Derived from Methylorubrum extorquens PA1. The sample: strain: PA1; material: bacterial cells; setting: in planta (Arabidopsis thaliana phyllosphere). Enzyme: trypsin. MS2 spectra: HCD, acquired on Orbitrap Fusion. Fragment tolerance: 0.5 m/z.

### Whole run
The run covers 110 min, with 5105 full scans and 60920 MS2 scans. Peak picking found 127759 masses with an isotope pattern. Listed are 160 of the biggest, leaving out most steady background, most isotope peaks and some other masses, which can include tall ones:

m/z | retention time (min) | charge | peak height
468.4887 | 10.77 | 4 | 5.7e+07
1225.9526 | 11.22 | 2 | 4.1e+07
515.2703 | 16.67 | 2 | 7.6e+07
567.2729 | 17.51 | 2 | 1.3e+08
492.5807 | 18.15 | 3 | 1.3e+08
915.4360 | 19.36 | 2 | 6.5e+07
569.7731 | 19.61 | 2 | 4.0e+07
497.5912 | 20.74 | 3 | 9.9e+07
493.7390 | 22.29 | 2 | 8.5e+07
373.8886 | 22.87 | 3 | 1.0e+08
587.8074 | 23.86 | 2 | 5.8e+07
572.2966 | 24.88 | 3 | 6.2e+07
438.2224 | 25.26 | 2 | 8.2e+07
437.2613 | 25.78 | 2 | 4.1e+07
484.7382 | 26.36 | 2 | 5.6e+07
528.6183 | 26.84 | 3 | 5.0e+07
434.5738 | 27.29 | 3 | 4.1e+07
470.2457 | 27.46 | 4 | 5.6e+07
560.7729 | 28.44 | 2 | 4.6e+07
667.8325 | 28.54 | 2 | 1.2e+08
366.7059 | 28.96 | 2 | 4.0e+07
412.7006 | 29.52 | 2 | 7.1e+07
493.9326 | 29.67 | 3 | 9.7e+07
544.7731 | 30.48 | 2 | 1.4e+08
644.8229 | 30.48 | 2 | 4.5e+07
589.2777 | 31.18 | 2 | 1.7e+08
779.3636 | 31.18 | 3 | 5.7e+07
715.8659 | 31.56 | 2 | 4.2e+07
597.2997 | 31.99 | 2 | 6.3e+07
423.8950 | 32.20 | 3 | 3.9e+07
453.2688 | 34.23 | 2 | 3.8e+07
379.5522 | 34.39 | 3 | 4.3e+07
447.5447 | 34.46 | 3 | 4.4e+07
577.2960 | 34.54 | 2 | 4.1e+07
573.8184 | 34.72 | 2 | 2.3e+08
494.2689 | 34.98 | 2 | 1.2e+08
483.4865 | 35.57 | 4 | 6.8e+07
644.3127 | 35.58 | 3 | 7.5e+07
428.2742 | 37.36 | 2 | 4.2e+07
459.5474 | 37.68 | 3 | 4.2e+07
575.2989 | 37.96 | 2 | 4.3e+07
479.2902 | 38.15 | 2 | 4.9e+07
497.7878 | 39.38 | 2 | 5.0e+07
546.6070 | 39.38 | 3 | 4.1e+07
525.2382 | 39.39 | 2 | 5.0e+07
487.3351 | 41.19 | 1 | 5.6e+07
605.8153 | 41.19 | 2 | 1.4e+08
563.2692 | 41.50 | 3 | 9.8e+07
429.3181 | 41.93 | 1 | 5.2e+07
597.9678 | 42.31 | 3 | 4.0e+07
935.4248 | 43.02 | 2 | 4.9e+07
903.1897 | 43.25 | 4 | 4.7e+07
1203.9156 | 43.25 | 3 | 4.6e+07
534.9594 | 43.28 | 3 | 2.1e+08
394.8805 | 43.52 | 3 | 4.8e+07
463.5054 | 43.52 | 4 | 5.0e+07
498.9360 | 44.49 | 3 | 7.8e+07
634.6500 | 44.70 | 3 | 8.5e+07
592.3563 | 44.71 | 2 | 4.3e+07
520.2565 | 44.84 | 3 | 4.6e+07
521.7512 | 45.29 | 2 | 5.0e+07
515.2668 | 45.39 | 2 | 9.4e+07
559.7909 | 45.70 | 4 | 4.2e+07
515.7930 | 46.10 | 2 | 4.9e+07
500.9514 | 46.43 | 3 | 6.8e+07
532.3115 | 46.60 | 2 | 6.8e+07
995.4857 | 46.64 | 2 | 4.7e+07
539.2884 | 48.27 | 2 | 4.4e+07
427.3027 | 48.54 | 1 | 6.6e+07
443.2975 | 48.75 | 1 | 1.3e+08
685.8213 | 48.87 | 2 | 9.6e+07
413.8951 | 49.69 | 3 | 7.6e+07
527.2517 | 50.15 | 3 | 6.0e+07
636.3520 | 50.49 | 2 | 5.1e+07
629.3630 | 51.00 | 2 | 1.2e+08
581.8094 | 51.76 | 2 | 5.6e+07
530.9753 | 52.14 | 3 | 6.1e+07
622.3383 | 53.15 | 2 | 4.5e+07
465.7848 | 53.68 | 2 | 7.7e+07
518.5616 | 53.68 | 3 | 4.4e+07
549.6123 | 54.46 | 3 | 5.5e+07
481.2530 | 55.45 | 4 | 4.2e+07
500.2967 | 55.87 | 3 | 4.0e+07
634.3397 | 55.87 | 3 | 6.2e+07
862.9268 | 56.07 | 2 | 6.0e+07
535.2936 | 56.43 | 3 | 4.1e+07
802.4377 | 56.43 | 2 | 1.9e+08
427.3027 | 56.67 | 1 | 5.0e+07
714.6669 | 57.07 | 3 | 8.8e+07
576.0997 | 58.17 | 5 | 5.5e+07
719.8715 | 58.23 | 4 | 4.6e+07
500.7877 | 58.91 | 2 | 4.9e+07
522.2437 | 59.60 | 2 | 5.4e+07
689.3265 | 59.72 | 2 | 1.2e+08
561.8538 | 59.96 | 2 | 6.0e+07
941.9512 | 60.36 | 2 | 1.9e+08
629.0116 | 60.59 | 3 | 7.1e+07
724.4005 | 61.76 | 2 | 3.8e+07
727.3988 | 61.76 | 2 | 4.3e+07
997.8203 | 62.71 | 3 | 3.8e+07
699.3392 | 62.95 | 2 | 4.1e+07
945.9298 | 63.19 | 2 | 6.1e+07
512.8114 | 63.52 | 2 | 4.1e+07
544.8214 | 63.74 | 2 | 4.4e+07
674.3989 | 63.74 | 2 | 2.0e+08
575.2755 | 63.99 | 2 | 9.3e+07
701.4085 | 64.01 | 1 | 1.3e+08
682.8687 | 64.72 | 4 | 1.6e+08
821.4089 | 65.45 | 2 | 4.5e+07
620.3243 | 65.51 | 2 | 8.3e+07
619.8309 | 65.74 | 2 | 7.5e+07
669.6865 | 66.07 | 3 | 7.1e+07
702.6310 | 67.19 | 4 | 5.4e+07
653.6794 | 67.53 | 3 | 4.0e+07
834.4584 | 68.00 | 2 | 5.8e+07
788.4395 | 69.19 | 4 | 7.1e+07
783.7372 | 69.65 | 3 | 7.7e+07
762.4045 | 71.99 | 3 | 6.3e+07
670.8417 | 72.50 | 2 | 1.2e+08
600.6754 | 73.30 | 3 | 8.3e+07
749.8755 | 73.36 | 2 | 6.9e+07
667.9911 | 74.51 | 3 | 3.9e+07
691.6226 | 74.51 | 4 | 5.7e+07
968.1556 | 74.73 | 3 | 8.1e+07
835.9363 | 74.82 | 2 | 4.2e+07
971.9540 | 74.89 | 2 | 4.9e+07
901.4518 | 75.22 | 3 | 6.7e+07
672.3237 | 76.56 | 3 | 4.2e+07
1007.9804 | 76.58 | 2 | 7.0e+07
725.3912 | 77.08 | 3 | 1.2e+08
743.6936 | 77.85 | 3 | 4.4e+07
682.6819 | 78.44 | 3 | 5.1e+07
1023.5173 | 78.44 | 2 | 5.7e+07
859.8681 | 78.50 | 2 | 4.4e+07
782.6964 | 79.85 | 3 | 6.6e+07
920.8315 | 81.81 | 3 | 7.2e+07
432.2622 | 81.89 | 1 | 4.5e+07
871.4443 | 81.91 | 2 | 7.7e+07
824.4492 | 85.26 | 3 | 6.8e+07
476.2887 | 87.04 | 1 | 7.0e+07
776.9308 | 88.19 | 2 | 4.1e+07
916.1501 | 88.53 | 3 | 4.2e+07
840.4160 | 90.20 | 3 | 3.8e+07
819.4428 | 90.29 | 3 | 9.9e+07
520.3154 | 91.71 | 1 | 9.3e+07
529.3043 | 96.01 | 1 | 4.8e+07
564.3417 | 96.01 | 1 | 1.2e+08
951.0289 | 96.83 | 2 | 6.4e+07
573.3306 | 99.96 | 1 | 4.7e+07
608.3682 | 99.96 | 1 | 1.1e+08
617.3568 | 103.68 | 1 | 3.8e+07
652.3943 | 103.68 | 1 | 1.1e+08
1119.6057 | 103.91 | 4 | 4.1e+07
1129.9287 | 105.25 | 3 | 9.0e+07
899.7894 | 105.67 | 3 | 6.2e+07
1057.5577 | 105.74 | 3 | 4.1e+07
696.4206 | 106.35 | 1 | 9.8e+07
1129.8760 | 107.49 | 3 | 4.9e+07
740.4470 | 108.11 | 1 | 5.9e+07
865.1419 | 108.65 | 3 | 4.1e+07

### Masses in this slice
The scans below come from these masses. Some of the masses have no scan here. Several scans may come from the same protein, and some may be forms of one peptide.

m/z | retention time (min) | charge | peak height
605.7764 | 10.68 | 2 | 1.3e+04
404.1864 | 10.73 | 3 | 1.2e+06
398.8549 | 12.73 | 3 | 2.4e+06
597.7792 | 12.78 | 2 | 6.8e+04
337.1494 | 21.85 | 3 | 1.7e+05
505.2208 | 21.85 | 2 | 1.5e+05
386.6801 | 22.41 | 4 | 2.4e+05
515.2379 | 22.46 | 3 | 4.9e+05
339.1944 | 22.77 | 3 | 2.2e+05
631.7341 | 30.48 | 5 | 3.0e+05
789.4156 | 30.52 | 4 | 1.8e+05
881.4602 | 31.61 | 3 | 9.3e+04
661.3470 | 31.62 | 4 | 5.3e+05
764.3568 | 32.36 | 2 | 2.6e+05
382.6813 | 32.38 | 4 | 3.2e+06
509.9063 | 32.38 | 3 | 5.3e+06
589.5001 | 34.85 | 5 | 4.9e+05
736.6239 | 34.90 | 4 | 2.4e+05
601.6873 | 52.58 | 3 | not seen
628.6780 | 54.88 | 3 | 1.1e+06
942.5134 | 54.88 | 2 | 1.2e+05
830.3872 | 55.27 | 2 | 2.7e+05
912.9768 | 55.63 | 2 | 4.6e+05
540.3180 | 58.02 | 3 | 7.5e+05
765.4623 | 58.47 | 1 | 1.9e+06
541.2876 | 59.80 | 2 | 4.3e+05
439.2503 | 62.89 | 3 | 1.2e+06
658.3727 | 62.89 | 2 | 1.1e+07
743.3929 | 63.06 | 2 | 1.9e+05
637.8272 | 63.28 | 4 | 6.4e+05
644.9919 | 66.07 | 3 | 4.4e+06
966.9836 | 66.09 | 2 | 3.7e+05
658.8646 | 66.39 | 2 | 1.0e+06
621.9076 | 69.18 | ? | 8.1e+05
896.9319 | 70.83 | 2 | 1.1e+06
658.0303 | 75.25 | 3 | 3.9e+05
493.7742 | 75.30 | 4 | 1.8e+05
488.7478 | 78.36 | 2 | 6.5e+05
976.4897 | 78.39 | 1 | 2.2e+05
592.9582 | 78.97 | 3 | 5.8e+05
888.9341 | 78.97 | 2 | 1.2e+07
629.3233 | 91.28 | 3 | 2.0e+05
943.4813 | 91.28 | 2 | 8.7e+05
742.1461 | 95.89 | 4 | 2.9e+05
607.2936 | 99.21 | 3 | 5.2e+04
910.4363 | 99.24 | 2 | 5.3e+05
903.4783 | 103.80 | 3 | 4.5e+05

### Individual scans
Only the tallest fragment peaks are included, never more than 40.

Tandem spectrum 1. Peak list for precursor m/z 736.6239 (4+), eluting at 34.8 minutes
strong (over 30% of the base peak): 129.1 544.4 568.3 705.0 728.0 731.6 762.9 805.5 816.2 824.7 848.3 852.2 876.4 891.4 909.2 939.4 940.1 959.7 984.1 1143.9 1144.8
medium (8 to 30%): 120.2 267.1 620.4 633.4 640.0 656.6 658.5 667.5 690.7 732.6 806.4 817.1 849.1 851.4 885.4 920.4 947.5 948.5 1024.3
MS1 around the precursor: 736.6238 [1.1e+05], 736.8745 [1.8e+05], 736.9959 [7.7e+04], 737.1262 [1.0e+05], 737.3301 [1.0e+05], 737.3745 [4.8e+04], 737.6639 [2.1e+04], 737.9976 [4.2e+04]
Possible identities:
* GAGSEAGKPAAETDAPQHRPAPNIPQFTK, 99%
Protein: Pyruvate dehydrogenase E1 component subunit alpha (pdhA, B7KRB6, Methylorubrum extorquens)
Ion assignments: 120.2 = Imm-F | 129.1 = b2 or y1-H2O | 544.4 = y14+++ | 568.3 = y15+++ | 620.4 = y5 | 658.5 = b8 | 667.5 = b21+++ | 762.9 = y21+++ | 805.5 = y22+++ | 816.2 = y14++ | 824.7 = y23+++ | 848.3 = y24+++ | 851.4 = y15++ | 891.4 = y25+++ | 909.2 = y16++ | 920.4 = y26+++ | 939.4 = y27+++ | 959.7 = y17++ | 1024.3 = y18++ | 1143.9 = y21++

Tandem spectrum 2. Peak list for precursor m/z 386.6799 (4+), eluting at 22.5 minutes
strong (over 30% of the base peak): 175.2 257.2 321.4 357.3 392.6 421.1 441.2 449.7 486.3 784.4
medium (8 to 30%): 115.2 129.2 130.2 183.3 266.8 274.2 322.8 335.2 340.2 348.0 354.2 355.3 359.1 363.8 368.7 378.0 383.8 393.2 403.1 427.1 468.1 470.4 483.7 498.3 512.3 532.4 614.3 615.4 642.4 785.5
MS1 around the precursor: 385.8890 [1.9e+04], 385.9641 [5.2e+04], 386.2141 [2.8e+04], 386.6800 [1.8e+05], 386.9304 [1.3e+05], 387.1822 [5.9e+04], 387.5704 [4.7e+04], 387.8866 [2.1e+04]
Possible identities:
* MRDEHDPIEM(ox)VR, 99%
Protein: Pyruvate dehydrogenase E1 component subunit alpha (pdhA, B7KRB6, Methylorubrum extorquens)
Ion assignments: 175.2 = y1 | 257.2 = y2-NH3 | 266.8 = b4++ | 274.2 = y2 | 335.2 = b5++ | 383.8 = b6-H2O++ | 392.6 = b6++ | 403.1 = b3 | 441.2 = b7++ | 532.4 = b4 | 784.4 = b6 | 785.5 = b6 isotope

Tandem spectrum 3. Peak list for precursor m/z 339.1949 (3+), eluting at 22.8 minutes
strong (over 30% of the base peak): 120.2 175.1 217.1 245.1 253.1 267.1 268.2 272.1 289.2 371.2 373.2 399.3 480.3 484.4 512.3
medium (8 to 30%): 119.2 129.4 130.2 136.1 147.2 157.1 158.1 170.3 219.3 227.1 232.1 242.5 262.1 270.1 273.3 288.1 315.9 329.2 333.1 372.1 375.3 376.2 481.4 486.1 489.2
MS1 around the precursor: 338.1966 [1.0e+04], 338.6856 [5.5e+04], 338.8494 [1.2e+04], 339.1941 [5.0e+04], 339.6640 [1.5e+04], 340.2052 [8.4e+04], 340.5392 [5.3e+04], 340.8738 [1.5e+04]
Possible identities:
* IREIMTPR, 80%
* another sequence or form, 20%
Protein: HlyC/CorC family transporter (KEC54_12545, A0AAX3WPU1, Methylorubrum extorquens), if the peptide is right
Ion assignments: 175.1 = y1 | 253.1 = y4++ or b2-NH3 | 270.1 = b2 | 272.1 = y2 | 371.2 = a3 | 373.2 = y3 | 399.3 = b3 | 512.3 = b4

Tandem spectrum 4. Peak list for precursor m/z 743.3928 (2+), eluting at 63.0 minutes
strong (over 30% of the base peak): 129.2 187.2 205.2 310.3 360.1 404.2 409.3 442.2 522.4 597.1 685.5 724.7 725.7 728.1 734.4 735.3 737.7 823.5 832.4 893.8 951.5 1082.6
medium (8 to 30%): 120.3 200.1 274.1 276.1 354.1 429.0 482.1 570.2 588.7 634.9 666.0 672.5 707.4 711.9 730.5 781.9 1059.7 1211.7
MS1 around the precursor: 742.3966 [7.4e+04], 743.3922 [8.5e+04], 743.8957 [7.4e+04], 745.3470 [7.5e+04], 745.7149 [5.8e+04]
Possible identities:
* FGAQMQSTLIVYK, 99%
Protein: Thioredoxin family protein (KEC54_10070, A0AAX3WMF5, Methylorubrum extorquens)
Ion assignments: 129.2 = y1-H2O | 187.2 = b2-H2O | 205.2 = b2 | 276.1 = b3 | 310.3 = y2 | 404.2 = b4 | 409.3 = y3 | 522.4 = y4 | 734.4 = precursor-H2O++ | 823.5 = y7 | 951.5 = y8 | 1059.7 = b10-H2O | 1082.6 = y9

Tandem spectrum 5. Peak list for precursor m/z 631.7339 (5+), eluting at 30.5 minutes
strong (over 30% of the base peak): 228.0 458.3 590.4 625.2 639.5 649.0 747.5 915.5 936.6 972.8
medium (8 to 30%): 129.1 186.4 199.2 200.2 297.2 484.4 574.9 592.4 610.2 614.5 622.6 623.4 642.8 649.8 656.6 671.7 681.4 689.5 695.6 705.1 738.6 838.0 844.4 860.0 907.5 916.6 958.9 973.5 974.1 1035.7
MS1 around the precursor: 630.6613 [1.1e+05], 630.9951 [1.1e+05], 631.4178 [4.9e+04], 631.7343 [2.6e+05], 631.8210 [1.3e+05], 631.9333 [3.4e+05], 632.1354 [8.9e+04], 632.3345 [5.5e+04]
Possible identities:
* VGAERNEAEARPKPAAPGAAPAQPEVTVSQR, 90%
Protein: Histidine kinase (KEC54_05010, A0AAX3WL86, Methylorubrum extorquens)
Ion assignments: 129.1 = a2 | 200.2 = a3 | 228.0 = b3 | 458.3 = y8++ | 590.4 = y5 | 592.4 = b11++ | 625.2 = b19+++ | 649.0 = b20+++ | 681.4 = b21+++ | 689.5 = y6 | 705.1 = b13++ or b22+++ | 747.5 = b23+++ | 915.5 = y8 | 916.6 = y8 isotope | 972.8 = b20++

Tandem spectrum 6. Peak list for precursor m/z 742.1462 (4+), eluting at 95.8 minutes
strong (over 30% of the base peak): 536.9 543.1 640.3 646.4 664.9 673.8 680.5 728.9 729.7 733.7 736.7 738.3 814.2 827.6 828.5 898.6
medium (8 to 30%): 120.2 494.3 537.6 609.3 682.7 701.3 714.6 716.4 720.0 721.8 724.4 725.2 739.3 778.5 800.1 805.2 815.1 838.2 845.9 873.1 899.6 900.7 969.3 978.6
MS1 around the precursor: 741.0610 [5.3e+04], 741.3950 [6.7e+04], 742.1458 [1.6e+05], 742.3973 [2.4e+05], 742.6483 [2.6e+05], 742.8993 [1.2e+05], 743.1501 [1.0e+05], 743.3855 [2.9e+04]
Possible identities:
* EKQFFGGHGIVGAQVALGTGLAFADAYLK, 90%
Protein: Pyruvate dehydrogenase E1 component subunit alpha (pdhA, B7KRB6, Methylorubrum extorquens)
Ion assignments: 120.2 = Imm-F | 494.3 = y4 | 543.1 = b16+++ | 664.9 = b13++ | 680.5 = y6 or b5 | 720.0 = b14-H2O++ | 725.2 = y22+++ | 728.9 = b14++ | 778.5 = b15++ | 805.2 = b16-H2O++ | 814.2 = b16++ | 827.6 = y7 | 828.5 = y7 isotope | 898.6 = y8 | 899.6 = y8 isotope | 969.3 = b20-H2O++

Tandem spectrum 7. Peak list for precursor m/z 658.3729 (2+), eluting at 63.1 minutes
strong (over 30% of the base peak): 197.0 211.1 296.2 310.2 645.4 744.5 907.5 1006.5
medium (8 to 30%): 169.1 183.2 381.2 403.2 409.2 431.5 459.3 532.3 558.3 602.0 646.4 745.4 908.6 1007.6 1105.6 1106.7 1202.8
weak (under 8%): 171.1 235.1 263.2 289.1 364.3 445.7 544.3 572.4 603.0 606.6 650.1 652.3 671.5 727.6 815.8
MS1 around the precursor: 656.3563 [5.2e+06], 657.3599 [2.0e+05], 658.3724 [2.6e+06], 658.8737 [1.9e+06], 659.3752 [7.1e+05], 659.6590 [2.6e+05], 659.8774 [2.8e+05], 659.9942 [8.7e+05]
Possible identities:
* LPVVYVIENNR, 99%
Protein: Pyruvate dehydrogenase E1 component subunit alpha (pdhA, B7KRB6, Methylorubrum extorquens)
Ion assignments: 183.2 = a2 | 211.1 = b2 | 289.1 = y2 | 310.2 = b3 | 381.2 = a4 | 403.2 = y3 | 409.2 = b4 | 532.3 = y4 | 572.4 = b5 | 602.0 = y10++ | 645.4 = y5 | 646.4 = y5 isotope | 671.5 = b6 | 727.6 = y6-NH3 | 744.5 = y6 | 745.4 = y6 isotope | 907.5 = y7 | 908.6 = y7 isotope | 1006.5 = y8 | 1007.6 = y8 isotope | 1105.6 = y9 | 1106.7 = y9 isotope | 1202.8 = y10

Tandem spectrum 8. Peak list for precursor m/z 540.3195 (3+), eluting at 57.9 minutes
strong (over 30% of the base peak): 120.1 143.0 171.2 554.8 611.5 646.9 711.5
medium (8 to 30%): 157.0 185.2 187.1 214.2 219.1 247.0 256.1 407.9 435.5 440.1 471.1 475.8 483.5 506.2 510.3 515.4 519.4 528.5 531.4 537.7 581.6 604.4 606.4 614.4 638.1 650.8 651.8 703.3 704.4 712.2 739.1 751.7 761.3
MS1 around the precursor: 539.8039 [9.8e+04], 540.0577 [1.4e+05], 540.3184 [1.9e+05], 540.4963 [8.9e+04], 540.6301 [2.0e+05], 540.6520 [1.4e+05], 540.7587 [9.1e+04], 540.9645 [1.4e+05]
Possible identities:
* AAALALASAGAHVVAVAR, 99%
Protein: SDR family NAD(P)-dependent oxidoreductase (KEC54_22170, A0AAX3WQI0, Methylorubrum extorquens)
Ion assignments: 143.0 = b2 | 157.0 = y1-H2O | 214.2 = b3 | 475.8 = y10++ | 515.4 = y5 | 519.4 = y11++ | 554.8 = y12++ | 611.5 = y13++ | 614.4 = y6 | 638.1 = b15++ or y14-H2O++ | 646.9 = y14++ | 703.3 = y15++ | 739.1 = y16++

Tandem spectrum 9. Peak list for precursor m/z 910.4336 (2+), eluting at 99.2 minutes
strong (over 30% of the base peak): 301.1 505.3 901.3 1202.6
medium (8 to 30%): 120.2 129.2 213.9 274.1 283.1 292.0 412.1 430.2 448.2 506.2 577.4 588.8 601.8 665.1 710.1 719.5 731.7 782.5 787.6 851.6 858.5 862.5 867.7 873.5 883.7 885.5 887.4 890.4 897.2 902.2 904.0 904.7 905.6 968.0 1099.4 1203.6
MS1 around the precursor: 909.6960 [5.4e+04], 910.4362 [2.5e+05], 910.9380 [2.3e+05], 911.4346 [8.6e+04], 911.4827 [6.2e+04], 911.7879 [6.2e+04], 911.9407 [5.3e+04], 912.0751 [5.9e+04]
Possible identities:
* (carb)-GLSFGIPGEQVDGMDVR, 90%
Protein: Pyruvate dehydrogenase E1 component subunit alpha (pdhA, B7KRB6, Methylorubrum extorquens)
Ion assignments: 120.2 = Imm-F | 213.9 = b2 | 274.1 = y2 | 283.1 = b3-H2O | 301.1 = b3 | 430.2 = b4-H2O | 448.2 = b4 | 505.3 = b5 | 506.2 = b5 isotope | 577.4 = y5 | 601.8 = y11++ | 1202.6 = y11 | 1203.6 = y11 isotope

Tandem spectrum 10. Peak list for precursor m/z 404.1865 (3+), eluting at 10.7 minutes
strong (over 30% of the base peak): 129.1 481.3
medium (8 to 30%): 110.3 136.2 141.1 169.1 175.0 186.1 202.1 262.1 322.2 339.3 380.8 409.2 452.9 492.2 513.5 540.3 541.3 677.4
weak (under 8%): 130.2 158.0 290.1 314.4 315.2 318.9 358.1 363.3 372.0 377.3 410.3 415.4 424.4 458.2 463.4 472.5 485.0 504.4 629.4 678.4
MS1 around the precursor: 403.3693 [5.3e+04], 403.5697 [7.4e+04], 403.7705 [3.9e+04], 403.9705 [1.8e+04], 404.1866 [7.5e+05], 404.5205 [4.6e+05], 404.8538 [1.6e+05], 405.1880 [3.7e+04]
Possible identities:
* GKGGSM(ox)HMFSR, 99%
Protein: Pyruvate dehydrogenase E1 component subunit alpha (pdhA, B7KRB6, Methylorubrum extorquens)
Ion assignments: 169.1 = b2-NH3 | 175.0 = y1 | 186.1 = b2 | 262.1 = y2 | 339.3 = y5++ | 409.2 = y3 | 410.3 = y3 isotope | 513.5 = y9++ | 540.3 = y4 | 541.3 = y4 isotope | 677.4 = y5 | 678.4 = y5 isotope

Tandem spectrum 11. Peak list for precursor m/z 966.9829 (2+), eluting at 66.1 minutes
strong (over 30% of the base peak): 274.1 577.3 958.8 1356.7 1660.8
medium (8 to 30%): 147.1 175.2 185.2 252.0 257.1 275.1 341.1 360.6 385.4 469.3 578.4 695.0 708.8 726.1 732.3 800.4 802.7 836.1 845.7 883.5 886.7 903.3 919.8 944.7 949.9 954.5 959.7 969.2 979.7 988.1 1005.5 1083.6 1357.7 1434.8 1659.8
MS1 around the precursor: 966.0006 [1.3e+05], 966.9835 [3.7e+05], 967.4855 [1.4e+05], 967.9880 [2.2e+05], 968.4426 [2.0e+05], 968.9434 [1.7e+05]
Possible identities:
* RGLSFGIPGEQVDGMDVR, 60%
* another sequence or form, 40%
Protein: Pyruvate dehydrogenase E1 component subunit alpha (pdhA, B7KRB6, Methylorubrum extorquens), if the peptide is right
Ion assignments: 175.2 = y1 | 274.1 = y2 | 577.3 = y5 | 578.4 = y5 isotope | 800.4 = a8 | 1356.7 = b13 | 1357.7 = b13 isotope | 1659.8 = b16

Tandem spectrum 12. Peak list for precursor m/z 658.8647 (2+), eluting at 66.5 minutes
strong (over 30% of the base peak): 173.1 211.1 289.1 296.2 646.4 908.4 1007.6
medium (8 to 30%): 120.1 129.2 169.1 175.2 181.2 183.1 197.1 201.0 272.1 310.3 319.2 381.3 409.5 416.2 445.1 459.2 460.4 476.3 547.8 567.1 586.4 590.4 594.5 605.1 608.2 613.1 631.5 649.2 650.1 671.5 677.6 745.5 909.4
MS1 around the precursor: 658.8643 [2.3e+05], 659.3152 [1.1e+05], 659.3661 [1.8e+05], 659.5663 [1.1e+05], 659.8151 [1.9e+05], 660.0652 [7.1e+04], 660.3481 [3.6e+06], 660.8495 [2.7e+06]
Against scan 7, this peptide measures about 0.98 Da heavier. Recurring here: that scan's b2, b3, b4, b6 and y2.
Possible identities:
* LPVVYVIEN(deam)NR, 95%
Protein: Pyruvate dehydrogenase E1 component subunit alpha (pdhA, B7KRB6, Methylorubrum extorquens)
Ion assignments: 175.2 = y1 | 183.1 = a2 | 211.1 = b2 | 289.1 = y2 | 310.3 = b3 | 381.3 = a4 | 409.5 = b4 | 646.4 = y5 | 650.1 = precursor-H2O++ | 671.5 = b6 | 745.5 = y6 | 908.4 = y7 | 909.4 = y7 isotope | 1007.6 = y8

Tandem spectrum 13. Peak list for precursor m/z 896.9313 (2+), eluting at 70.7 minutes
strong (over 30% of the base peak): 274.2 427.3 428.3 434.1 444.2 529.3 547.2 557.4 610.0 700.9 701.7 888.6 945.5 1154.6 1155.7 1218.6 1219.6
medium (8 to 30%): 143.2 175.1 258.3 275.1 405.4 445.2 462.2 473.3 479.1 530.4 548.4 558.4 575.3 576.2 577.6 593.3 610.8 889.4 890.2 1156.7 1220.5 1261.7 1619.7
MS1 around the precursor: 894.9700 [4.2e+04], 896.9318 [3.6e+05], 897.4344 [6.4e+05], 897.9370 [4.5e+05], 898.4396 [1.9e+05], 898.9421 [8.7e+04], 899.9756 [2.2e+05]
Possible identities:
* GLSFGIPGEQVDGM(ox)DVR, 90%
Protein: Pyruvate dehydrogenase E1 component subunit alpha (pdhA, B7KRB6, Methylorubrum extorquens)
Ion assignments: 143.2 = a2 | 175.1 = y1 | 258.3 = b3 | 274.2 = y2 | 405.4 = b4 | 444.2 = b5-H2O | 445.2 = b5-H2O isotope | 462.2 = b5 | 557.4 = b6-H2O | 558.4 = b6-H2O isotope | 575.3 = b6 or y5-H2O | 576.2 = y5-NH3 | 593.3 = y5 | 610.0 = y11++ | 1218.6 = y11

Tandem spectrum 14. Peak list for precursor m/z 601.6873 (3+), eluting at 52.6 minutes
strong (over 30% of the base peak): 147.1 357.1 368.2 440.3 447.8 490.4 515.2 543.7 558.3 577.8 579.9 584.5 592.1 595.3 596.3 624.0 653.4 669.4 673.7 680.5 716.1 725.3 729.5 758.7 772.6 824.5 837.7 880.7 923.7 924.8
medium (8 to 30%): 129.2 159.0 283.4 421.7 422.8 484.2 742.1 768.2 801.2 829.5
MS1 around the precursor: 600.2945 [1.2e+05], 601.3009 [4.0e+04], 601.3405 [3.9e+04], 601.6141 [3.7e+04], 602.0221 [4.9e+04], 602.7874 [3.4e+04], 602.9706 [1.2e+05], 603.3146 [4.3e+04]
Possible identities:
* GATREPIVVHEGLAILK, 99%
Protein: HlyC/CorC family transporter (KEC54_12545, A0AAX3WPU1, Methylorubrum extorquens)
Ion assignments: 129.2 = b2 or y1-H2O | 147.1 = y1 | 490.4 = y9++ | 515.2 = b5 | 595.3 = b11++ or b6-NH3 | 624.0 = b12++ | 680.5 = b13++ | 716.1 = b14++ | 725.3 = b7 | 772.6 = b15++ | 824.5 = b8 | 880.7 = y8 | 923.7 = b9 | 924.8 = b9 isotope

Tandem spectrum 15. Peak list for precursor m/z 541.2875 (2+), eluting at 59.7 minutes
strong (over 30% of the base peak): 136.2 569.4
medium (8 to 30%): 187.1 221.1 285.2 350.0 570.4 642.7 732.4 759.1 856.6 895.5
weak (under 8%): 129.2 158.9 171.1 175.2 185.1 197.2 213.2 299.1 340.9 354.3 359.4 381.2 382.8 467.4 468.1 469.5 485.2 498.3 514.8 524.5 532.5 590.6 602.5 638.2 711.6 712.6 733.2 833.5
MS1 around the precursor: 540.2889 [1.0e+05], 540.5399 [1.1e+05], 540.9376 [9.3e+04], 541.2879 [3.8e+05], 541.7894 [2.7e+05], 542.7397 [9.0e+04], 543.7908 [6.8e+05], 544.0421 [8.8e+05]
Possible identities:
* ADYYPLLAR, 99%
Protein: Histidine kinase (KEC54_05010, A0AAX3WL86, Methylorubrum extorquens)
Ion assignments: 136.2 = Imm-Y | 175.2 = y1 | 187.1 = b2 | 285.2 = y5++ | 350.0 = b3 | 359.4 = y3 | 532.5 = precursor-H2O++ | 569.4 = y5 | 570.4 = y5 isotope | 732.4 = y6 | 733.2 = y6 isotope | 895.5 = y7

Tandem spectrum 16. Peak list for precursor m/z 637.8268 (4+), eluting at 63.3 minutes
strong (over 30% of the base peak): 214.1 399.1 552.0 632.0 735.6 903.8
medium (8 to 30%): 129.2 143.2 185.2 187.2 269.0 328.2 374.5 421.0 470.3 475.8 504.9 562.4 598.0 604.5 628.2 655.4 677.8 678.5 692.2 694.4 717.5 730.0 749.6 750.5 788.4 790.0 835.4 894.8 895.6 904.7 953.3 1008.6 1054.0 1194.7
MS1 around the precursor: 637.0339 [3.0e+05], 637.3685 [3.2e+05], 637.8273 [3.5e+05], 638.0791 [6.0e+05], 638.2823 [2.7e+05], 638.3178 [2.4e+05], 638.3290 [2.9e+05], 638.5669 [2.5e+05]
Possible identities:
* AAAMPGEDPATLKTPEELAPHFVR, 90%
Protein: SDR family NAD(P)-dependent oxidoreductase (KEC54_22170, A0AAX3WQI0, Methylorubrum extorquens)
Ion assignments: 143.2 = b2 | 214.1 = b3 | 328.2 = y5++ or b4-NH3 | 598.0 = y10++ | 655.4 = y5 | 677.8 = b14++ | 717.5 = b15-H2O++ | 735.6 = y20+++ | 903.8 = y16++ | 1054.0 = y19++ | 1194.7 = y10

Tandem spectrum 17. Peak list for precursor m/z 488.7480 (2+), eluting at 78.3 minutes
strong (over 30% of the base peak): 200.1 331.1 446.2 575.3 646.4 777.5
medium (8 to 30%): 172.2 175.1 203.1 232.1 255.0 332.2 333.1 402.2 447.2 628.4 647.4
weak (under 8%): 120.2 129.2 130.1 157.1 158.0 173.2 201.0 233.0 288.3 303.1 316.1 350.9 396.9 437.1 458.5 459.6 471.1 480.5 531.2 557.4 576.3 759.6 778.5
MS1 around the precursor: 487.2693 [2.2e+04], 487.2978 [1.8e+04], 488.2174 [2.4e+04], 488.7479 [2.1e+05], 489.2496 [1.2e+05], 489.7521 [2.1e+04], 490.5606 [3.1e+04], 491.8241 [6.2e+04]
Possible identities:
* (carb)-GVMAELTGR, 90%
Protein: Pyruvate dehydrogenase E1 component subunit alpha (pdhA, B7KRB6, Methylorubrum extorquens)
Ion assignments: 157.1 = y1-H2O | 158.0 = y1-NH3 | 172.2 = a2 | 175.1 = y1 | 200.1 = b2 | 232.1 = y2 | 288.3 = y5++ | 303.1 = a3 | 316.1 = y3-NH3 | 331.1 = b3 | 333.1 = y3 | 402.2 = b4 | 446.2 = y4 | 447.2 = y4 isotope | 531.2 = b5 | 557.4 = y5-H2O | 575.3 = y5 | 576.3 = y5 isotope | 646.4 = y6 | 647.4 = y6 isotope | 777.5 = y7 | 778.5 = y7 isotope

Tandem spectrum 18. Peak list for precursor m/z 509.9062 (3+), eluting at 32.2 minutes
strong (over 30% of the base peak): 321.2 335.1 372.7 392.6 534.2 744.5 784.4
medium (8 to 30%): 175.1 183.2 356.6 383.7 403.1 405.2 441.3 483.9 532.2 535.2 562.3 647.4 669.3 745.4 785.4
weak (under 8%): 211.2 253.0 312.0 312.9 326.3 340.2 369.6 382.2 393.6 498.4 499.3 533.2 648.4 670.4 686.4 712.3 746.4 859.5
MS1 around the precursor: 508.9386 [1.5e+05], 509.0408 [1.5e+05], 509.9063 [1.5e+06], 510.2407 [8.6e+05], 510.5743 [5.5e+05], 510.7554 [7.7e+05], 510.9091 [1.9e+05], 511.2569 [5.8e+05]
Against scan 2, the neutral mass is about 15.99 Da lighter. Recurring here: scan 2's b3, b4, b5++, b6, b6++, b7++ and y1.
Possible identities:
* MRDEHDPIEMVR, 99%
Protein: Pyruvate dehydrogenase E1 component subunit alpha (pdhA, B7KRB6, Methylorubrum extorquens)
Ion assignments: 175.1 = y1 | 335.1 = b5++ | 372.7 = y6++ | 383.7 = b6-H2O++ | 392.6 = b6++ | 403.1 = b3 | 405.2 = y3 | 441.3 = b7++ | 532.2 = b4 | 533.2 = b4 isotope | 534.2 = y4 | 535.2 = y4 isotope | 562.3 = b9++ | 647.4 = y5 | 648.4 = y5 isotope | 669.3 = b5 | 670.4 = b5 isotope | 744.5 = y6 | 745.4 = y6 isotope | 784.4 = b6 | 785.4 = b6 isotope | 859.5 = y7

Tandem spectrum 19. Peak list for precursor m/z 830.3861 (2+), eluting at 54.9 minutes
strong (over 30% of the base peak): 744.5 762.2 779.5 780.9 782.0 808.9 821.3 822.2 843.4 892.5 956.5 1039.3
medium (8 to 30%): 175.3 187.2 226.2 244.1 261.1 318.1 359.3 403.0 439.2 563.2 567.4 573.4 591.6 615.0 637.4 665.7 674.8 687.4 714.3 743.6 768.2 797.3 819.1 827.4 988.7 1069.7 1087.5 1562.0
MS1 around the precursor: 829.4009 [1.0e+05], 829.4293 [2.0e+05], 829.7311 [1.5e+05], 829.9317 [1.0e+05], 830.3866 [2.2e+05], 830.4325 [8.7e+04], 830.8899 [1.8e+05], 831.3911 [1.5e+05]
Possible identities:
* SGEGPYILEM(ox)QTYR, 99%
Protein: Pyruvate dehydrogenase E1 component subunit alpha (pdhA, B7KRB6, Methylorubrum extorquens)
Ion assignments: 175.3 = y1 | 567.4 = y4 | 573.4 = b6-H2O | 665.7 = y10++ | 714.3 = y5 | 821.3 = precursor-H2O++ | 843.4 = y6 | 956.5 = y7 | 1069.7 = y8

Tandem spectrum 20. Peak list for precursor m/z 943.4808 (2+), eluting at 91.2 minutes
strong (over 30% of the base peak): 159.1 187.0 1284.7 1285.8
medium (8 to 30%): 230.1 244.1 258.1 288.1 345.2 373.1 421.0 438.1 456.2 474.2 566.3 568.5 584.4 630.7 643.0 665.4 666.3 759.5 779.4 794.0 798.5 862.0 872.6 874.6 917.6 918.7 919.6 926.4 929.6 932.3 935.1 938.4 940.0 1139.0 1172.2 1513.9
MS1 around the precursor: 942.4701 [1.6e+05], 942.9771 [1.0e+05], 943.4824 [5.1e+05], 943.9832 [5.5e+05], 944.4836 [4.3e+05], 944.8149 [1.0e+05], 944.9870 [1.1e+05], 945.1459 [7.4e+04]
Possible identities:
* SVGETQPEWIEQLLEK, 99%
Protein: Thioredoxin family protein (KEC54_10070, A0AAX3WMF5, Methylorubrum extorquens)
Ion assignments: 187.0 = b2 | 244.1 = b3 | 258.1 = y2-H2O | 345.2 = a4 | 373.1 = b4 | 456.2 = b5-H2O | 474.2 = b5 | 584.4 = b6-H2O | 643.0 = y10++ | 759.5 = y6 | 872.6 = y7 | 1284.7 = y10 | 1285.8 = y10 isotope | 1513.9 = y12

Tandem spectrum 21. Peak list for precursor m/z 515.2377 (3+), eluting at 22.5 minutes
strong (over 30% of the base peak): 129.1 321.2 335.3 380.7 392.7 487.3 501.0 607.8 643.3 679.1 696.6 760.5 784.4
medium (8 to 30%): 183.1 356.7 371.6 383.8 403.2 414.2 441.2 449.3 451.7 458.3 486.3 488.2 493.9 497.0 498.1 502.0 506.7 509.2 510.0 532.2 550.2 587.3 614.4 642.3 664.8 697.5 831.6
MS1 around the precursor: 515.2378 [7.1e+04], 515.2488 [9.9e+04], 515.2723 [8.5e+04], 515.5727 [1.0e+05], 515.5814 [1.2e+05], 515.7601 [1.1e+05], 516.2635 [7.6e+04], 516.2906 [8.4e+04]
Same neutral mass as scan 2, in a different charge state and at about the same time. Recurring here: scan 2's b3, b4, b5++, b6, b6++ and b7++.
Possible identities:
* MRDEHDPIEM(ox)VR, 99%
Protein: Pyruvate dehydrogenase E1 component subunit alpha (pdhA, B7KRB6, Methylorubrum extorquens)
Ion assignments: 335.3 = b5++ | 380.7 = y6++ | 383.8 = b6-H2O++ | 392.7 = b6++ | 403.2 = b3 | 441.2 = b7++ | 498.1 = b8++ or y8-H2O++ | 506.7 = y8++ | 532.2 = b4 | 550.2 = y4 | 760.5 = y6 | 784.4 = b6

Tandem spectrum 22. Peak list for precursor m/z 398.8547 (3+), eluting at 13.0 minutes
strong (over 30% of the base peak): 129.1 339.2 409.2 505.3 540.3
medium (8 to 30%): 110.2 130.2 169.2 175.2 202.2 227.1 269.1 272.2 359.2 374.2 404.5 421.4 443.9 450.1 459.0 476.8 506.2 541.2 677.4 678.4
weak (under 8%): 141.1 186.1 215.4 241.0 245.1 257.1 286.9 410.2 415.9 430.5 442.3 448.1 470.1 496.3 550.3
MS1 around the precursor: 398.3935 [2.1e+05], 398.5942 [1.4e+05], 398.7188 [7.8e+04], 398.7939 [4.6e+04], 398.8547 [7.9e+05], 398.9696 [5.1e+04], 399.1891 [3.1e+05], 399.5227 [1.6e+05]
Relative to scan 10, the neutral mass is about 16.00 Da lighter. Shared peaks include that scan's b2, y1, y3, y4, y5 and y5++. Moved by the same mass, divided by the ion's charge: scan 10's y9++ to 505.3.
Possible identities:
* GKGGSMHMFSR, 99%
Protein: Pyruvate dehydrogenase E1 component subunit alpha (pdhA, B7KRB6, Methylorubrum extorquens)
Ion assignments: 110.2 = Imm-H | 169.2 = b2-NH3 | 175.2 = y1 | 186.1 = b2 | 245.1 = y2-NH3 | 272.2 = a4 | 339.2 = y5++ | 409.2 = y3 | 410.2 = y3 isotope | 448.1 = y7++ | 476.8 = y8++ | 496.3 = y9-H2O++ | 505.3 = y9++ | 540.3 = y4 | 541.2 = y4 isotope | 677.4 = y5

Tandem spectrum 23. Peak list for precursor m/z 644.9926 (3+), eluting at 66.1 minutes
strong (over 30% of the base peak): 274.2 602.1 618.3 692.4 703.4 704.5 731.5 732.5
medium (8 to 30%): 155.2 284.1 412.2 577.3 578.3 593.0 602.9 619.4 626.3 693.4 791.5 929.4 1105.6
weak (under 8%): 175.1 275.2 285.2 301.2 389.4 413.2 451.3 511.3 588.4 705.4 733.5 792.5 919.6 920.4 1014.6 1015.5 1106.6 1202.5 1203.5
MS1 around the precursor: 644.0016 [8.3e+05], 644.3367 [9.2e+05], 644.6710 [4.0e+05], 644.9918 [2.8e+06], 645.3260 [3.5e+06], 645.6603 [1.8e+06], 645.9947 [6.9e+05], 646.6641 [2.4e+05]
Relative to scan 9, the neutral mass is about 113.10 Da heavier. The peaks in common include scan 9's y2, y5, y11 and y11++. Shifted by that mass: that scan's b5 to 618.3 (b6 here).
Possible identities:
* RGLSFGIPGEQVDGMDVR, 99%
Protein: Pyruvate dehydrogenase E1 component subunit alpha (pdhA, B7KRB6, Methylorubrum extorquens)
Ion assignments: 155.2 = b3-H2O++ | 175.1 = y1 | 274.2 = y2 | 389.4 = y3 | 577.3 = y5 | 578.3 = y5 isotope | 593.0 = y11-H2O++ | 602.1 = y11++ | 618.3 = b6 | 619.4 = b6 isotope | 692.4 = y6 | 693.4 = y6 isotope | 731.5 = b7 | 732.5 = b7 isotope | 791.5 = y7 | 792.5 = y7 isotope | 919.6 = y8 | 920.4 = y8 isotope | 1014.6 = b10 | 1105.6 = y10 | 1106.6 = y10 isotope | 1202.5 = y11 | 1203.5 = y11 isotope

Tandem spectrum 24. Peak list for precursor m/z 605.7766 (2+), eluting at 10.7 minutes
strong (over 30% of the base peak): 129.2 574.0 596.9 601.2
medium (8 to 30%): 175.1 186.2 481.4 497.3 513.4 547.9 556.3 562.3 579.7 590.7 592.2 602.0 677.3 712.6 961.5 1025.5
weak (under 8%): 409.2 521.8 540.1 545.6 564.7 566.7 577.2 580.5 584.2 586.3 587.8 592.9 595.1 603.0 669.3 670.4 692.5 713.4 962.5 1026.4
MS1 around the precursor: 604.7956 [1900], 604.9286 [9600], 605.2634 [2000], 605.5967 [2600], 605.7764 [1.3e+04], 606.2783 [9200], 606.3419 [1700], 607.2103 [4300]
Same neutral mass as scan 10, at another charge and at about the same time. Recurring here: that scan's b2, y1, y3, y4, y5 and y9++.
Possible identities:
* GKGGSM(ox)HMFSR, 90%
* GKGGSMHM(ox)FSR, 10%
Protein: Pyruvate dehydrogenase E1 component subunit alpha (pdhA, B7KRB6, Methylorubrum extorquens)
Ion assignments (best match): 175.1 = y1 | 186.2 = b2 | 409.2 = y3 | 513.4 = y9++ | 540.1 = y4 | 577.2 = y10++ | 596.9 = precursor-H2O++ | 677.3 = y5 | 1025.5 = y9 | 1026.4 = y9 isotope

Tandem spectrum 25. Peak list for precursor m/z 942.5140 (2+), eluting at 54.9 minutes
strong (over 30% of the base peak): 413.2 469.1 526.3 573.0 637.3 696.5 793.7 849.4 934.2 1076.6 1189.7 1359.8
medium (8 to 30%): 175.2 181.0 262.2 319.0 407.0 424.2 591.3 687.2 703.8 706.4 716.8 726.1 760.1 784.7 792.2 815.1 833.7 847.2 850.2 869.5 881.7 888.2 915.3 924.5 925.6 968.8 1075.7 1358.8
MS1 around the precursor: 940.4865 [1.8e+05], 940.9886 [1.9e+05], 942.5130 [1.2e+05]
Possible identities:
* AVQNIGLLQLKDEEASR, 99%
Protein: Histidine kinase (KEC54_05010, A0AAX3WL86, Methylorubrum extorquens)
Ion assignments: 175.2 = y1 | 262.2 = y2 | 413.2 = b4 | 526.3 = b5 | 591.3 = y5 | 696.5 = b7 | 706.4 = y6 | 784.7 = y14-H2O++ | 793.7 = y14++ | 1075.7 = y9 | 1358.8 = y12

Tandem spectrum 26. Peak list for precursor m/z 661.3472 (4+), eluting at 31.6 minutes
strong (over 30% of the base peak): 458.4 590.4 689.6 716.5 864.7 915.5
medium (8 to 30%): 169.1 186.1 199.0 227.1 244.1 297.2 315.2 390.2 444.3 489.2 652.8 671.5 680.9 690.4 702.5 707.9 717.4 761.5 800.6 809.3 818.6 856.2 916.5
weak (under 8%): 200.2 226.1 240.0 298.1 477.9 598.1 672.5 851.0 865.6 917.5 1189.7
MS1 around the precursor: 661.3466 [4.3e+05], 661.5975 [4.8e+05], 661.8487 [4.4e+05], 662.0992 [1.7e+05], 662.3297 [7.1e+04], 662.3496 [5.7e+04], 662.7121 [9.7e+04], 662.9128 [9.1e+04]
Against scan 5, this peptide measures about 512.27 Da lighter. The peaks in common include that scan's y5, y6, y8 and y8++. Moved by the same mass, divided by the ion's charge: that scan's b20++ to 716.5 (b15++ here).
Possible identities:
* NEAEARPKPAAPGAAPAQPEVTVSQR, 99%
Protein: Histidine kinase (KEC54_05010, A0AAX3WL86, Methylorubrum extorquens)
Ion assignments: 226.1 = b2-H2O | 227.1 = b2-NH3 | 244.1 = b2 | 297.2 = b3-H2O | 315.2 = b3 | 390.2 = y3 | 444.3 = b4 | 458.4 = y8++ | 489.2 = y4 | 590.4 = y5 | 671.5 = b6 or y6-H2O | 680.9 = b14++ | 689.6 = y6 | 690.4 = y6 isotope | 716.5 = b15++ | 800.6 = b17++ or y24+++ | 818.6 = y7 | 864.7 = b18++ | 915.5 = y8 | 916.5 = y8 isotope

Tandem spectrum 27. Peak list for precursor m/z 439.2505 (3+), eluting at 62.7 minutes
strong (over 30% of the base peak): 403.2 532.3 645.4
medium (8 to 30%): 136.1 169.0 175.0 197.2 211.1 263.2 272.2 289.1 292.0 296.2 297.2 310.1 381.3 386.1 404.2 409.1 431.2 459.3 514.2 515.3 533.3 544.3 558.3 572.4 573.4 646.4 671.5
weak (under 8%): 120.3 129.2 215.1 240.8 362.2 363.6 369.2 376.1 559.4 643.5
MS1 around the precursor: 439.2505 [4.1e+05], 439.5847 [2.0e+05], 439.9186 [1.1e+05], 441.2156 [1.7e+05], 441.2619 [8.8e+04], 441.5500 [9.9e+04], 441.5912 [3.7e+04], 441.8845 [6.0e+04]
Same neutral mass as scan 7, in a different charge state and at about the same time. Shared peaks include scan 7's b3, b4, b5, b6, y2, y3, y4 and y5.
Possible identities:
* LPVVYVIENNR, 99%
Protein: Pyruvate dehydrogenase E1 component subunit alpha (pdhA, B7KRB6, Methylorubrum extorquens)
Ion assignments: 136.1 = Imm-Y | 175.0 = y1 | 211.1 = b2 | 272.2 = y2-NH3 | 289.1 = y2 | 310.1 = b3 | 386.1 = y3-NH3 | 403.2 = y3 | 404.2 = y3 isotope | 409.1 = b4 | 514.2 = b9++ or y4-H2O | 532.3 = y4 | 533.3 = y4 isotope | 572.4 = b5 | 573.4 = b5 isotope | 645.4 = y5 | 646.4 = y5 isotope | 671.5 = b6

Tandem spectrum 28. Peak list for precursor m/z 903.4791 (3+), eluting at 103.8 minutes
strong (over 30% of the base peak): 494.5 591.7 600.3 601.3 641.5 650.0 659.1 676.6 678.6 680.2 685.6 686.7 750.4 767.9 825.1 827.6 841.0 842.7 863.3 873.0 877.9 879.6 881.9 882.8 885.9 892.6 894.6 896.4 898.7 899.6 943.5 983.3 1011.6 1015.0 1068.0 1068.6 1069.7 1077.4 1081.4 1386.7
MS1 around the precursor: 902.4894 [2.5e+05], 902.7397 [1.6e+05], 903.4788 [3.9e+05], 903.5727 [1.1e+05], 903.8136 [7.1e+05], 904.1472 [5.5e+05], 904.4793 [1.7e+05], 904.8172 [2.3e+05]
Compared with scan 6, the neutral mass is about 257.14 Da lighter. Recurring here: scan 6's y4, y7 and y8. Shifted by that mass, divided by the ion's charge: that scan's b14++ to 600.3 (b12++ here), b15++ to 650.0 (b13++ here), b16++ to 685.6 (b14++ here).
Possible identities:
* QFFGGHGIVGAQVALGTGLAFADAYLK, 90%
Protein: Pyruvate dehydrogenase E1 component subunit alpha (pdhA, B7KRB6, Methylorubrum extorquens)
Ion assignments: 494.5 = y4 | 600.3 = b12++ | 650.0 = b13++ | 680.2 = y6 | 685.6 = b14++ | 827.6 = y7 | 898.7 = y8 | 943.5 = b9 | 1011.6 = y9 | 1015.0 = b21++ | 1068.6 = y10

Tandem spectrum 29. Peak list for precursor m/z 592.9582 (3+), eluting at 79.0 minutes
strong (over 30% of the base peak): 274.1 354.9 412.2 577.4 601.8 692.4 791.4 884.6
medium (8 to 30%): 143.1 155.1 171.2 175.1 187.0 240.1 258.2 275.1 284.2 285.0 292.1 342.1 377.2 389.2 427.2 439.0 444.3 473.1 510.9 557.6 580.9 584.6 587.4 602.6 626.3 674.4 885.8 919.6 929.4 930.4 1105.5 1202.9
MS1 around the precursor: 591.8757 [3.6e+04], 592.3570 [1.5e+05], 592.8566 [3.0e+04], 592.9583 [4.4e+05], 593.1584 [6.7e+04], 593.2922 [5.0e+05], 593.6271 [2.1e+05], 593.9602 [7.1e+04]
Against scan 13, the neutral mass is about 16.00 Da lighter. Recurring here: that scan's b3, y1 and y2. Shifted by that mass, divided by the ion's charge: scan 13's y5 to 577.4, y11++ to 601.8.
Possible identities:
* GLSFGIPGEQVDGMDVR, 99%
Protein: Pyruvate dehydrogenase E1 component subunit alpha (pdhA, B7KRB6, Methylorubrum extorquens)
Ion assignments: 171.2 = b2 | 175.1 = y1 | 258.2 = b3 | 274.1 = y2 | 389.2 = y3 | 444.3 = b5-H2O | 577.4 = y5 | 587.4 = precursor-H2O+++ | 601.8 = y11++ | 674.4 = y6-H2O | 692.4 = y6 | 791.4 = y7 | 919.6 = y8 | 1105.5 = y10

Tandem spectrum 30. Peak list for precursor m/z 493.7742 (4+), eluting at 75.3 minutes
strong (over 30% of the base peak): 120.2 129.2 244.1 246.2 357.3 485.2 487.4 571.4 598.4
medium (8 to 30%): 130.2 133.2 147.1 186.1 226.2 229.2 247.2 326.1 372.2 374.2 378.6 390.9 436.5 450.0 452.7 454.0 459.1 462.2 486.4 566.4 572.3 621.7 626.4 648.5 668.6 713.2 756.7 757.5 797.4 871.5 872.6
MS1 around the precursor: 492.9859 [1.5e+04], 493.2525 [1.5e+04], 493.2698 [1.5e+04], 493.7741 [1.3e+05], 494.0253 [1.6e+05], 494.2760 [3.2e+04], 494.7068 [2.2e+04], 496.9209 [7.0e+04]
Possible identities:
* KQDLLDQFLDGKPLDVK, 99%
Protein: HlyC/CorC family transporter (KEC54_12545, A0AAX3WPU1, Methylorubrum extorquens)
Ion assignments: 120.2 = Imm-F | 129.2 = b2++ or y1-H2O | 147.1 = y1 | 229.2 = a2 or y2-NH3 | 246.2 = y2 | 357.3 = b6++ | 372.2 = b3 | 436.5 = y8++ | 459.1 = y12+++ | 485.2 = b4 | 486.4 = b4 isotope | 566.4 = y10++ | 571.4 = y5 | 572.3 = y5 isotope | 598.4 = b5 | 871.5 = y8

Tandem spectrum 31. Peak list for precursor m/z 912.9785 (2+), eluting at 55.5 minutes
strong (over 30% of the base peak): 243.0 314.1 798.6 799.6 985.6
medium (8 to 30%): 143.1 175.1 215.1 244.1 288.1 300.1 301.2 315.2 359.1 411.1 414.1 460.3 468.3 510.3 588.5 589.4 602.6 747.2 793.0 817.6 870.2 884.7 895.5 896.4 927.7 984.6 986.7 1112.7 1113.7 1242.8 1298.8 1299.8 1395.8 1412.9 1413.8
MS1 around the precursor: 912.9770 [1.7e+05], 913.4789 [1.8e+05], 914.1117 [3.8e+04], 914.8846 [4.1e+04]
Possible identities:
* LEAVNGEQGEPLQTALR, 99%
Protein: Histidine kinase (KEC54_05010, A0AAX3WL86, Methylorubrum extorquens)
Ion assignments: 175.1 = y1 | 215.1 = a2 | 243.0 = b2 | 288.1 = y2 | 314.1 = b3 | 460.3 = y4 | 510.3 = b5-NH3 | 588.5 = y5 | 798.6 = y7 | 927.7 = y8 | 984.6 = y9 | 1112.7 = y10 | 1113.7 = y10 isotope | 1298.8 = y12 | 1395.8 = y13-NH3 | 1412.9 = y13

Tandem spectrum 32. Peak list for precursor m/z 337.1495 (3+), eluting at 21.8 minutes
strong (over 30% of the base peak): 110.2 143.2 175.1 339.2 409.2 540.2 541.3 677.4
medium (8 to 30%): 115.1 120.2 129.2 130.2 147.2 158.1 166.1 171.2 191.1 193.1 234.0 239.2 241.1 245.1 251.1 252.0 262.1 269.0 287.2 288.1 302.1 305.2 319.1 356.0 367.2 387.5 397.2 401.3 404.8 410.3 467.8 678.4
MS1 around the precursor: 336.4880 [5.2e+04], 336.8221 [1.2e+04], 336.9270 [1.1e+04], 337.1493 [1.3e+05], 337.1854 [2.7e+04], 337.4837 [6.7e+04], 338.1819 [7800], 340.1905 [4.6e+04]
Against scan 22, the neutral mass is about 185.12 Da lighter. Shared peaks include scan 22's y1, y3, y4, y5 and y5++.
Possible identities:
* GGSMHMFSR, 99%
Protein: Pyruvate dehydrogenase E1 component subunit alpha (pdhA, B7KRB6, Methylorubrum extorquens)
Ion assignments: 110.2 = Imm-H | 115.1 = b2 | 120.2 = Imm-F | 158.1 = y1-NH3 or b4-H2O++ | 175.1 = y1 | 245.1 = y2-NH3 | 262.1 = y2 | 339.2 = y5++ | 404.8 = y6++ | 409.2 = y3 | 410.3 = y3 isotope | 540.2 = y4 | 541.3 = y4 isotope | 677.4 = y5

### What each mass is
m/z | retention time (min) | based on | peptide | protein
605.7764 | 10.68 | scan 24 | GKGGSM(ox)HMFSR (site uncertain) | pdhA
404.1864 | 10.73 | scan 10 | GKGGSM(ox)HMFSR | pdhA
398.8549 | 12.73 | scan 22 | GKGGSMHMFSR | pdhA
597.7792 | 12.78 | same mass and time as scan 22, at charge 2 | GKGGSMHMFSR | pdhA
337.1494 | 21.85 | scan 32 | GGSMHMFSR | pdhA
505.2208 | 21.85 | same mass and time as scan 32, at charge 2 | GGSMHMFSR | pdhA
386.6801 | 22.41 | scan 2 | MRDEHDPIEM(ox)VR | pdhA
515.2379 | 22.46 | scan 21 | MRDEHDPIEM(ox)VR | pdhA
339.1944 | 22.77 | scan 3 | IREIMTPR (uncertain) | HlyC/CorC family transporter (A0AAX3WPU1), if the peptide is right
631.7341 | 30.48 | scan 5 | VGAERNEAEARPKPAAPGAAPAQPEVTVSQR | Histidine kinase (A0AAX3WL86)
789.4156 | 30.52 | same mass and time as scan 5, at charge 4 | VGAERNEAEARPKPAAPGAAPAQPEVTVSQR | Histidine kinase (A0AAX3WL86)
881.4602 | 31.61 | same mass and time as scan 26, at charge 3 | NEAEARPKPAAPGAAPAQPEVTVSQR | Histidine kinase (A0AAX3WL86)
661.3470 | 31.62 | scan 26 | NEAEARPKPAAPGAAPAQPEVTVSQR | Histidine kinase (A0AAX3WL86)
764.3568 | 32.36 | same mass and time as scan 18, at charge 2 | MRDEHDPIEMVR | pdhA
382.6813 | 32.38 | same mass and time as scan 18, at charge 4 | MRDEHDPIEMVR | pdhA
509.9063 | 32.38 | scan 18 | MRDEHDPIEMVR | pdhA
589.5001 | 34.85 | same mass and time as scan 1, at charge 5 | GAGSEAGKPAAETDAPQHRPAPNIPQFTK | pdhA
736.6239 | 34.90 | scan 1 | GAGSEAGKPAAETDAPQHRPAPNIPQFTK | pdhA
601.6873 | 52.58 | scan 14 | GATREPIVVHEGLAILK | HlyC/CorC family transporter (A0AAX3WPU1)
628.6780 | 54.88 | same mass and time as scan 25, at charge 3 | AVQNIGLLQLKDEEASR | Histidine kinase (A0AAX3WL86)
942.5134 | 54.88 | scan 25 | AVQNIGLLQLKDEEASR | Histidine kinase (A0AAX3WL86)
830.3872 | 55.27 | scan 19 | SGEGPYILEM(ox)QTYR | pdhA
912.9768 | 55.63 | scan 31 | LEAVNGEQGEPLQTALR | Histidine kinase (A0AAX3WL86)
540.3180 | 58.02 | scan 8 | AAALALASAGAHVVAVAR | SDR family NAD(P)-dependent oxidoreductase (A0AAX3WQI0)
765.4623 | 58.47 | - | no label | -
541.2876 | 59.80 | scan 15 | ADYYPLLAR | Histidine kinase (A0AAX3WL86)
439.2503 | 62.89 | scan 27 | LPVVYVIENNR | pdhA
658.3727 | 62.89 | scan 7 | LPVVYVIENNR | pdhA
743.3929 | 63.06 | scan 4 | FGAQMQSTLIVYK | Thioredoxin family protein (A0AAX3WMF5)
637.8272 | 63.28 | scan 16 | AAAMPGEDPATLKTPEELAPHFVR | SDR family NAD(P)-dependent oxidoreductase (A0AAX3WQI0)
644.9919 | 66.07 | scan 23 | RGLSFGIPGEQVDGMDVR | pdhA
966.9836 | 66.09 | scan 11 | RGLSFGIPGEQVDGMDVR (uncertain) | pdhA, if the peptide is right
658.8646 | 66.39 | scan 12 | LPVVYVIEN(deam)NR | pdhA
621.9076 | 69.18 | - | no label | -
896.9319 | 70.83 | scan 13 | GLSFGIPGEQVDGM(ox)DVR | pdhA
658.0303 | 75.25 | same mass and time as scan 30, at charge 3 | KQDLLDQFLDGKPLDVK | HlyC/CorC family transporter (A0AAX3WPU1)
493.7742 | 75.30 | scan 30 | KQDLLDQFLDGKPLDVK | HlyC/CorC family transporter (A0AAX3WPU1)
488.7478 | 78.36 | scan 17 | (carb)-GVMAELTGR | pdhA
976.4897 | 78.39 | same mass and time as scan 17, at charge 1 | (carb)-GVMAELTGR | pdhA
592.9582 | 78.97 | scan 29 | GLSFGIPGEQVDGMDVR | pdhA
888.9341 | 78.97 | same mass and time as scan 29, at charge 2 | GLSFGIPGEQVDGMDVR | pdhA
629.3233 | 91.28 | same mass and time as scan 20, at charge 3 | SVGETQPEWIEQLLEK | Thioredoxin family protein (A0AAX3WMF5)
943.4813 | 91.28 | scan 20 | SVGETQPEWIEQLLEK | Thioredoxin family protein (A0AAX3WMF5)
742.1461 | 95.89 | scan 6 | EKQFFGGHGIVGAQVALGTGLAFADAYLK | pdhA
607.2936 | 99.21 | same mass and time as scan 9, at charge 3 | (carb)-GLSFGIPGEQVDGMDVR | pdhA
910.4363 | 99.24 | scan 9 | (carb)-GLSFGIPGEQVDGMDVR | pdhA
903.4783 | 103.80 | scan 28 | QFFGGHGIVGAQVALGTGLAFADAYLK | pdhA

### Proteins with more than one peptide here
- Scans 1, 2, 6, 7, 9, 10, 12, 13, 17, 18, 19, 21, 22, 23, 24, 27, 28, 29 and 32: 11 peptides of Pyruvate dehydrogenase E1 component subunit alpha (pdhA, B7KRB6, Methylorubrum extorquens). These scans cover residues 2-30, 105-113, 120-159, 190-200, 219-236, 251-264 and 285-296 of its 349 residues. Scan 11 may belong here too.
- Scans 4 and 20: 2 peptides of Thioredoxin family protein (KEC54_10070, A0AAX3WMF5, Methylorubrum extorquens). These scans cover residues 94-106 and 114-129 of its 131 residues.
- Scans 5, 15, 25, 26 and 31: 5 peptides of Histidine kinase (KEC54_05010, A0AAX3WL86, Methylorubrum extorquens). These scans cover residues 2-10, 284-314, 340-356 and 401-417 of its 492 residues.
- Scans 8 and 16: 2 peptides of SDR family NAD(P)-dependent oxidoreductase (KEC54_22170, A0AAX3WQI0, Methylorubrum extorquens). These scans cover residues 23-40 and 197-220 of its 247 residues.
- Scans 14 and 30: 2 peptides of HlyC/CorC family transporter (KEC54_12545, A0AAX3WPU1, Methylorubrum extorquens). These scans cover residues 274-307 of its 438 residues. Scan 3 may belong here too.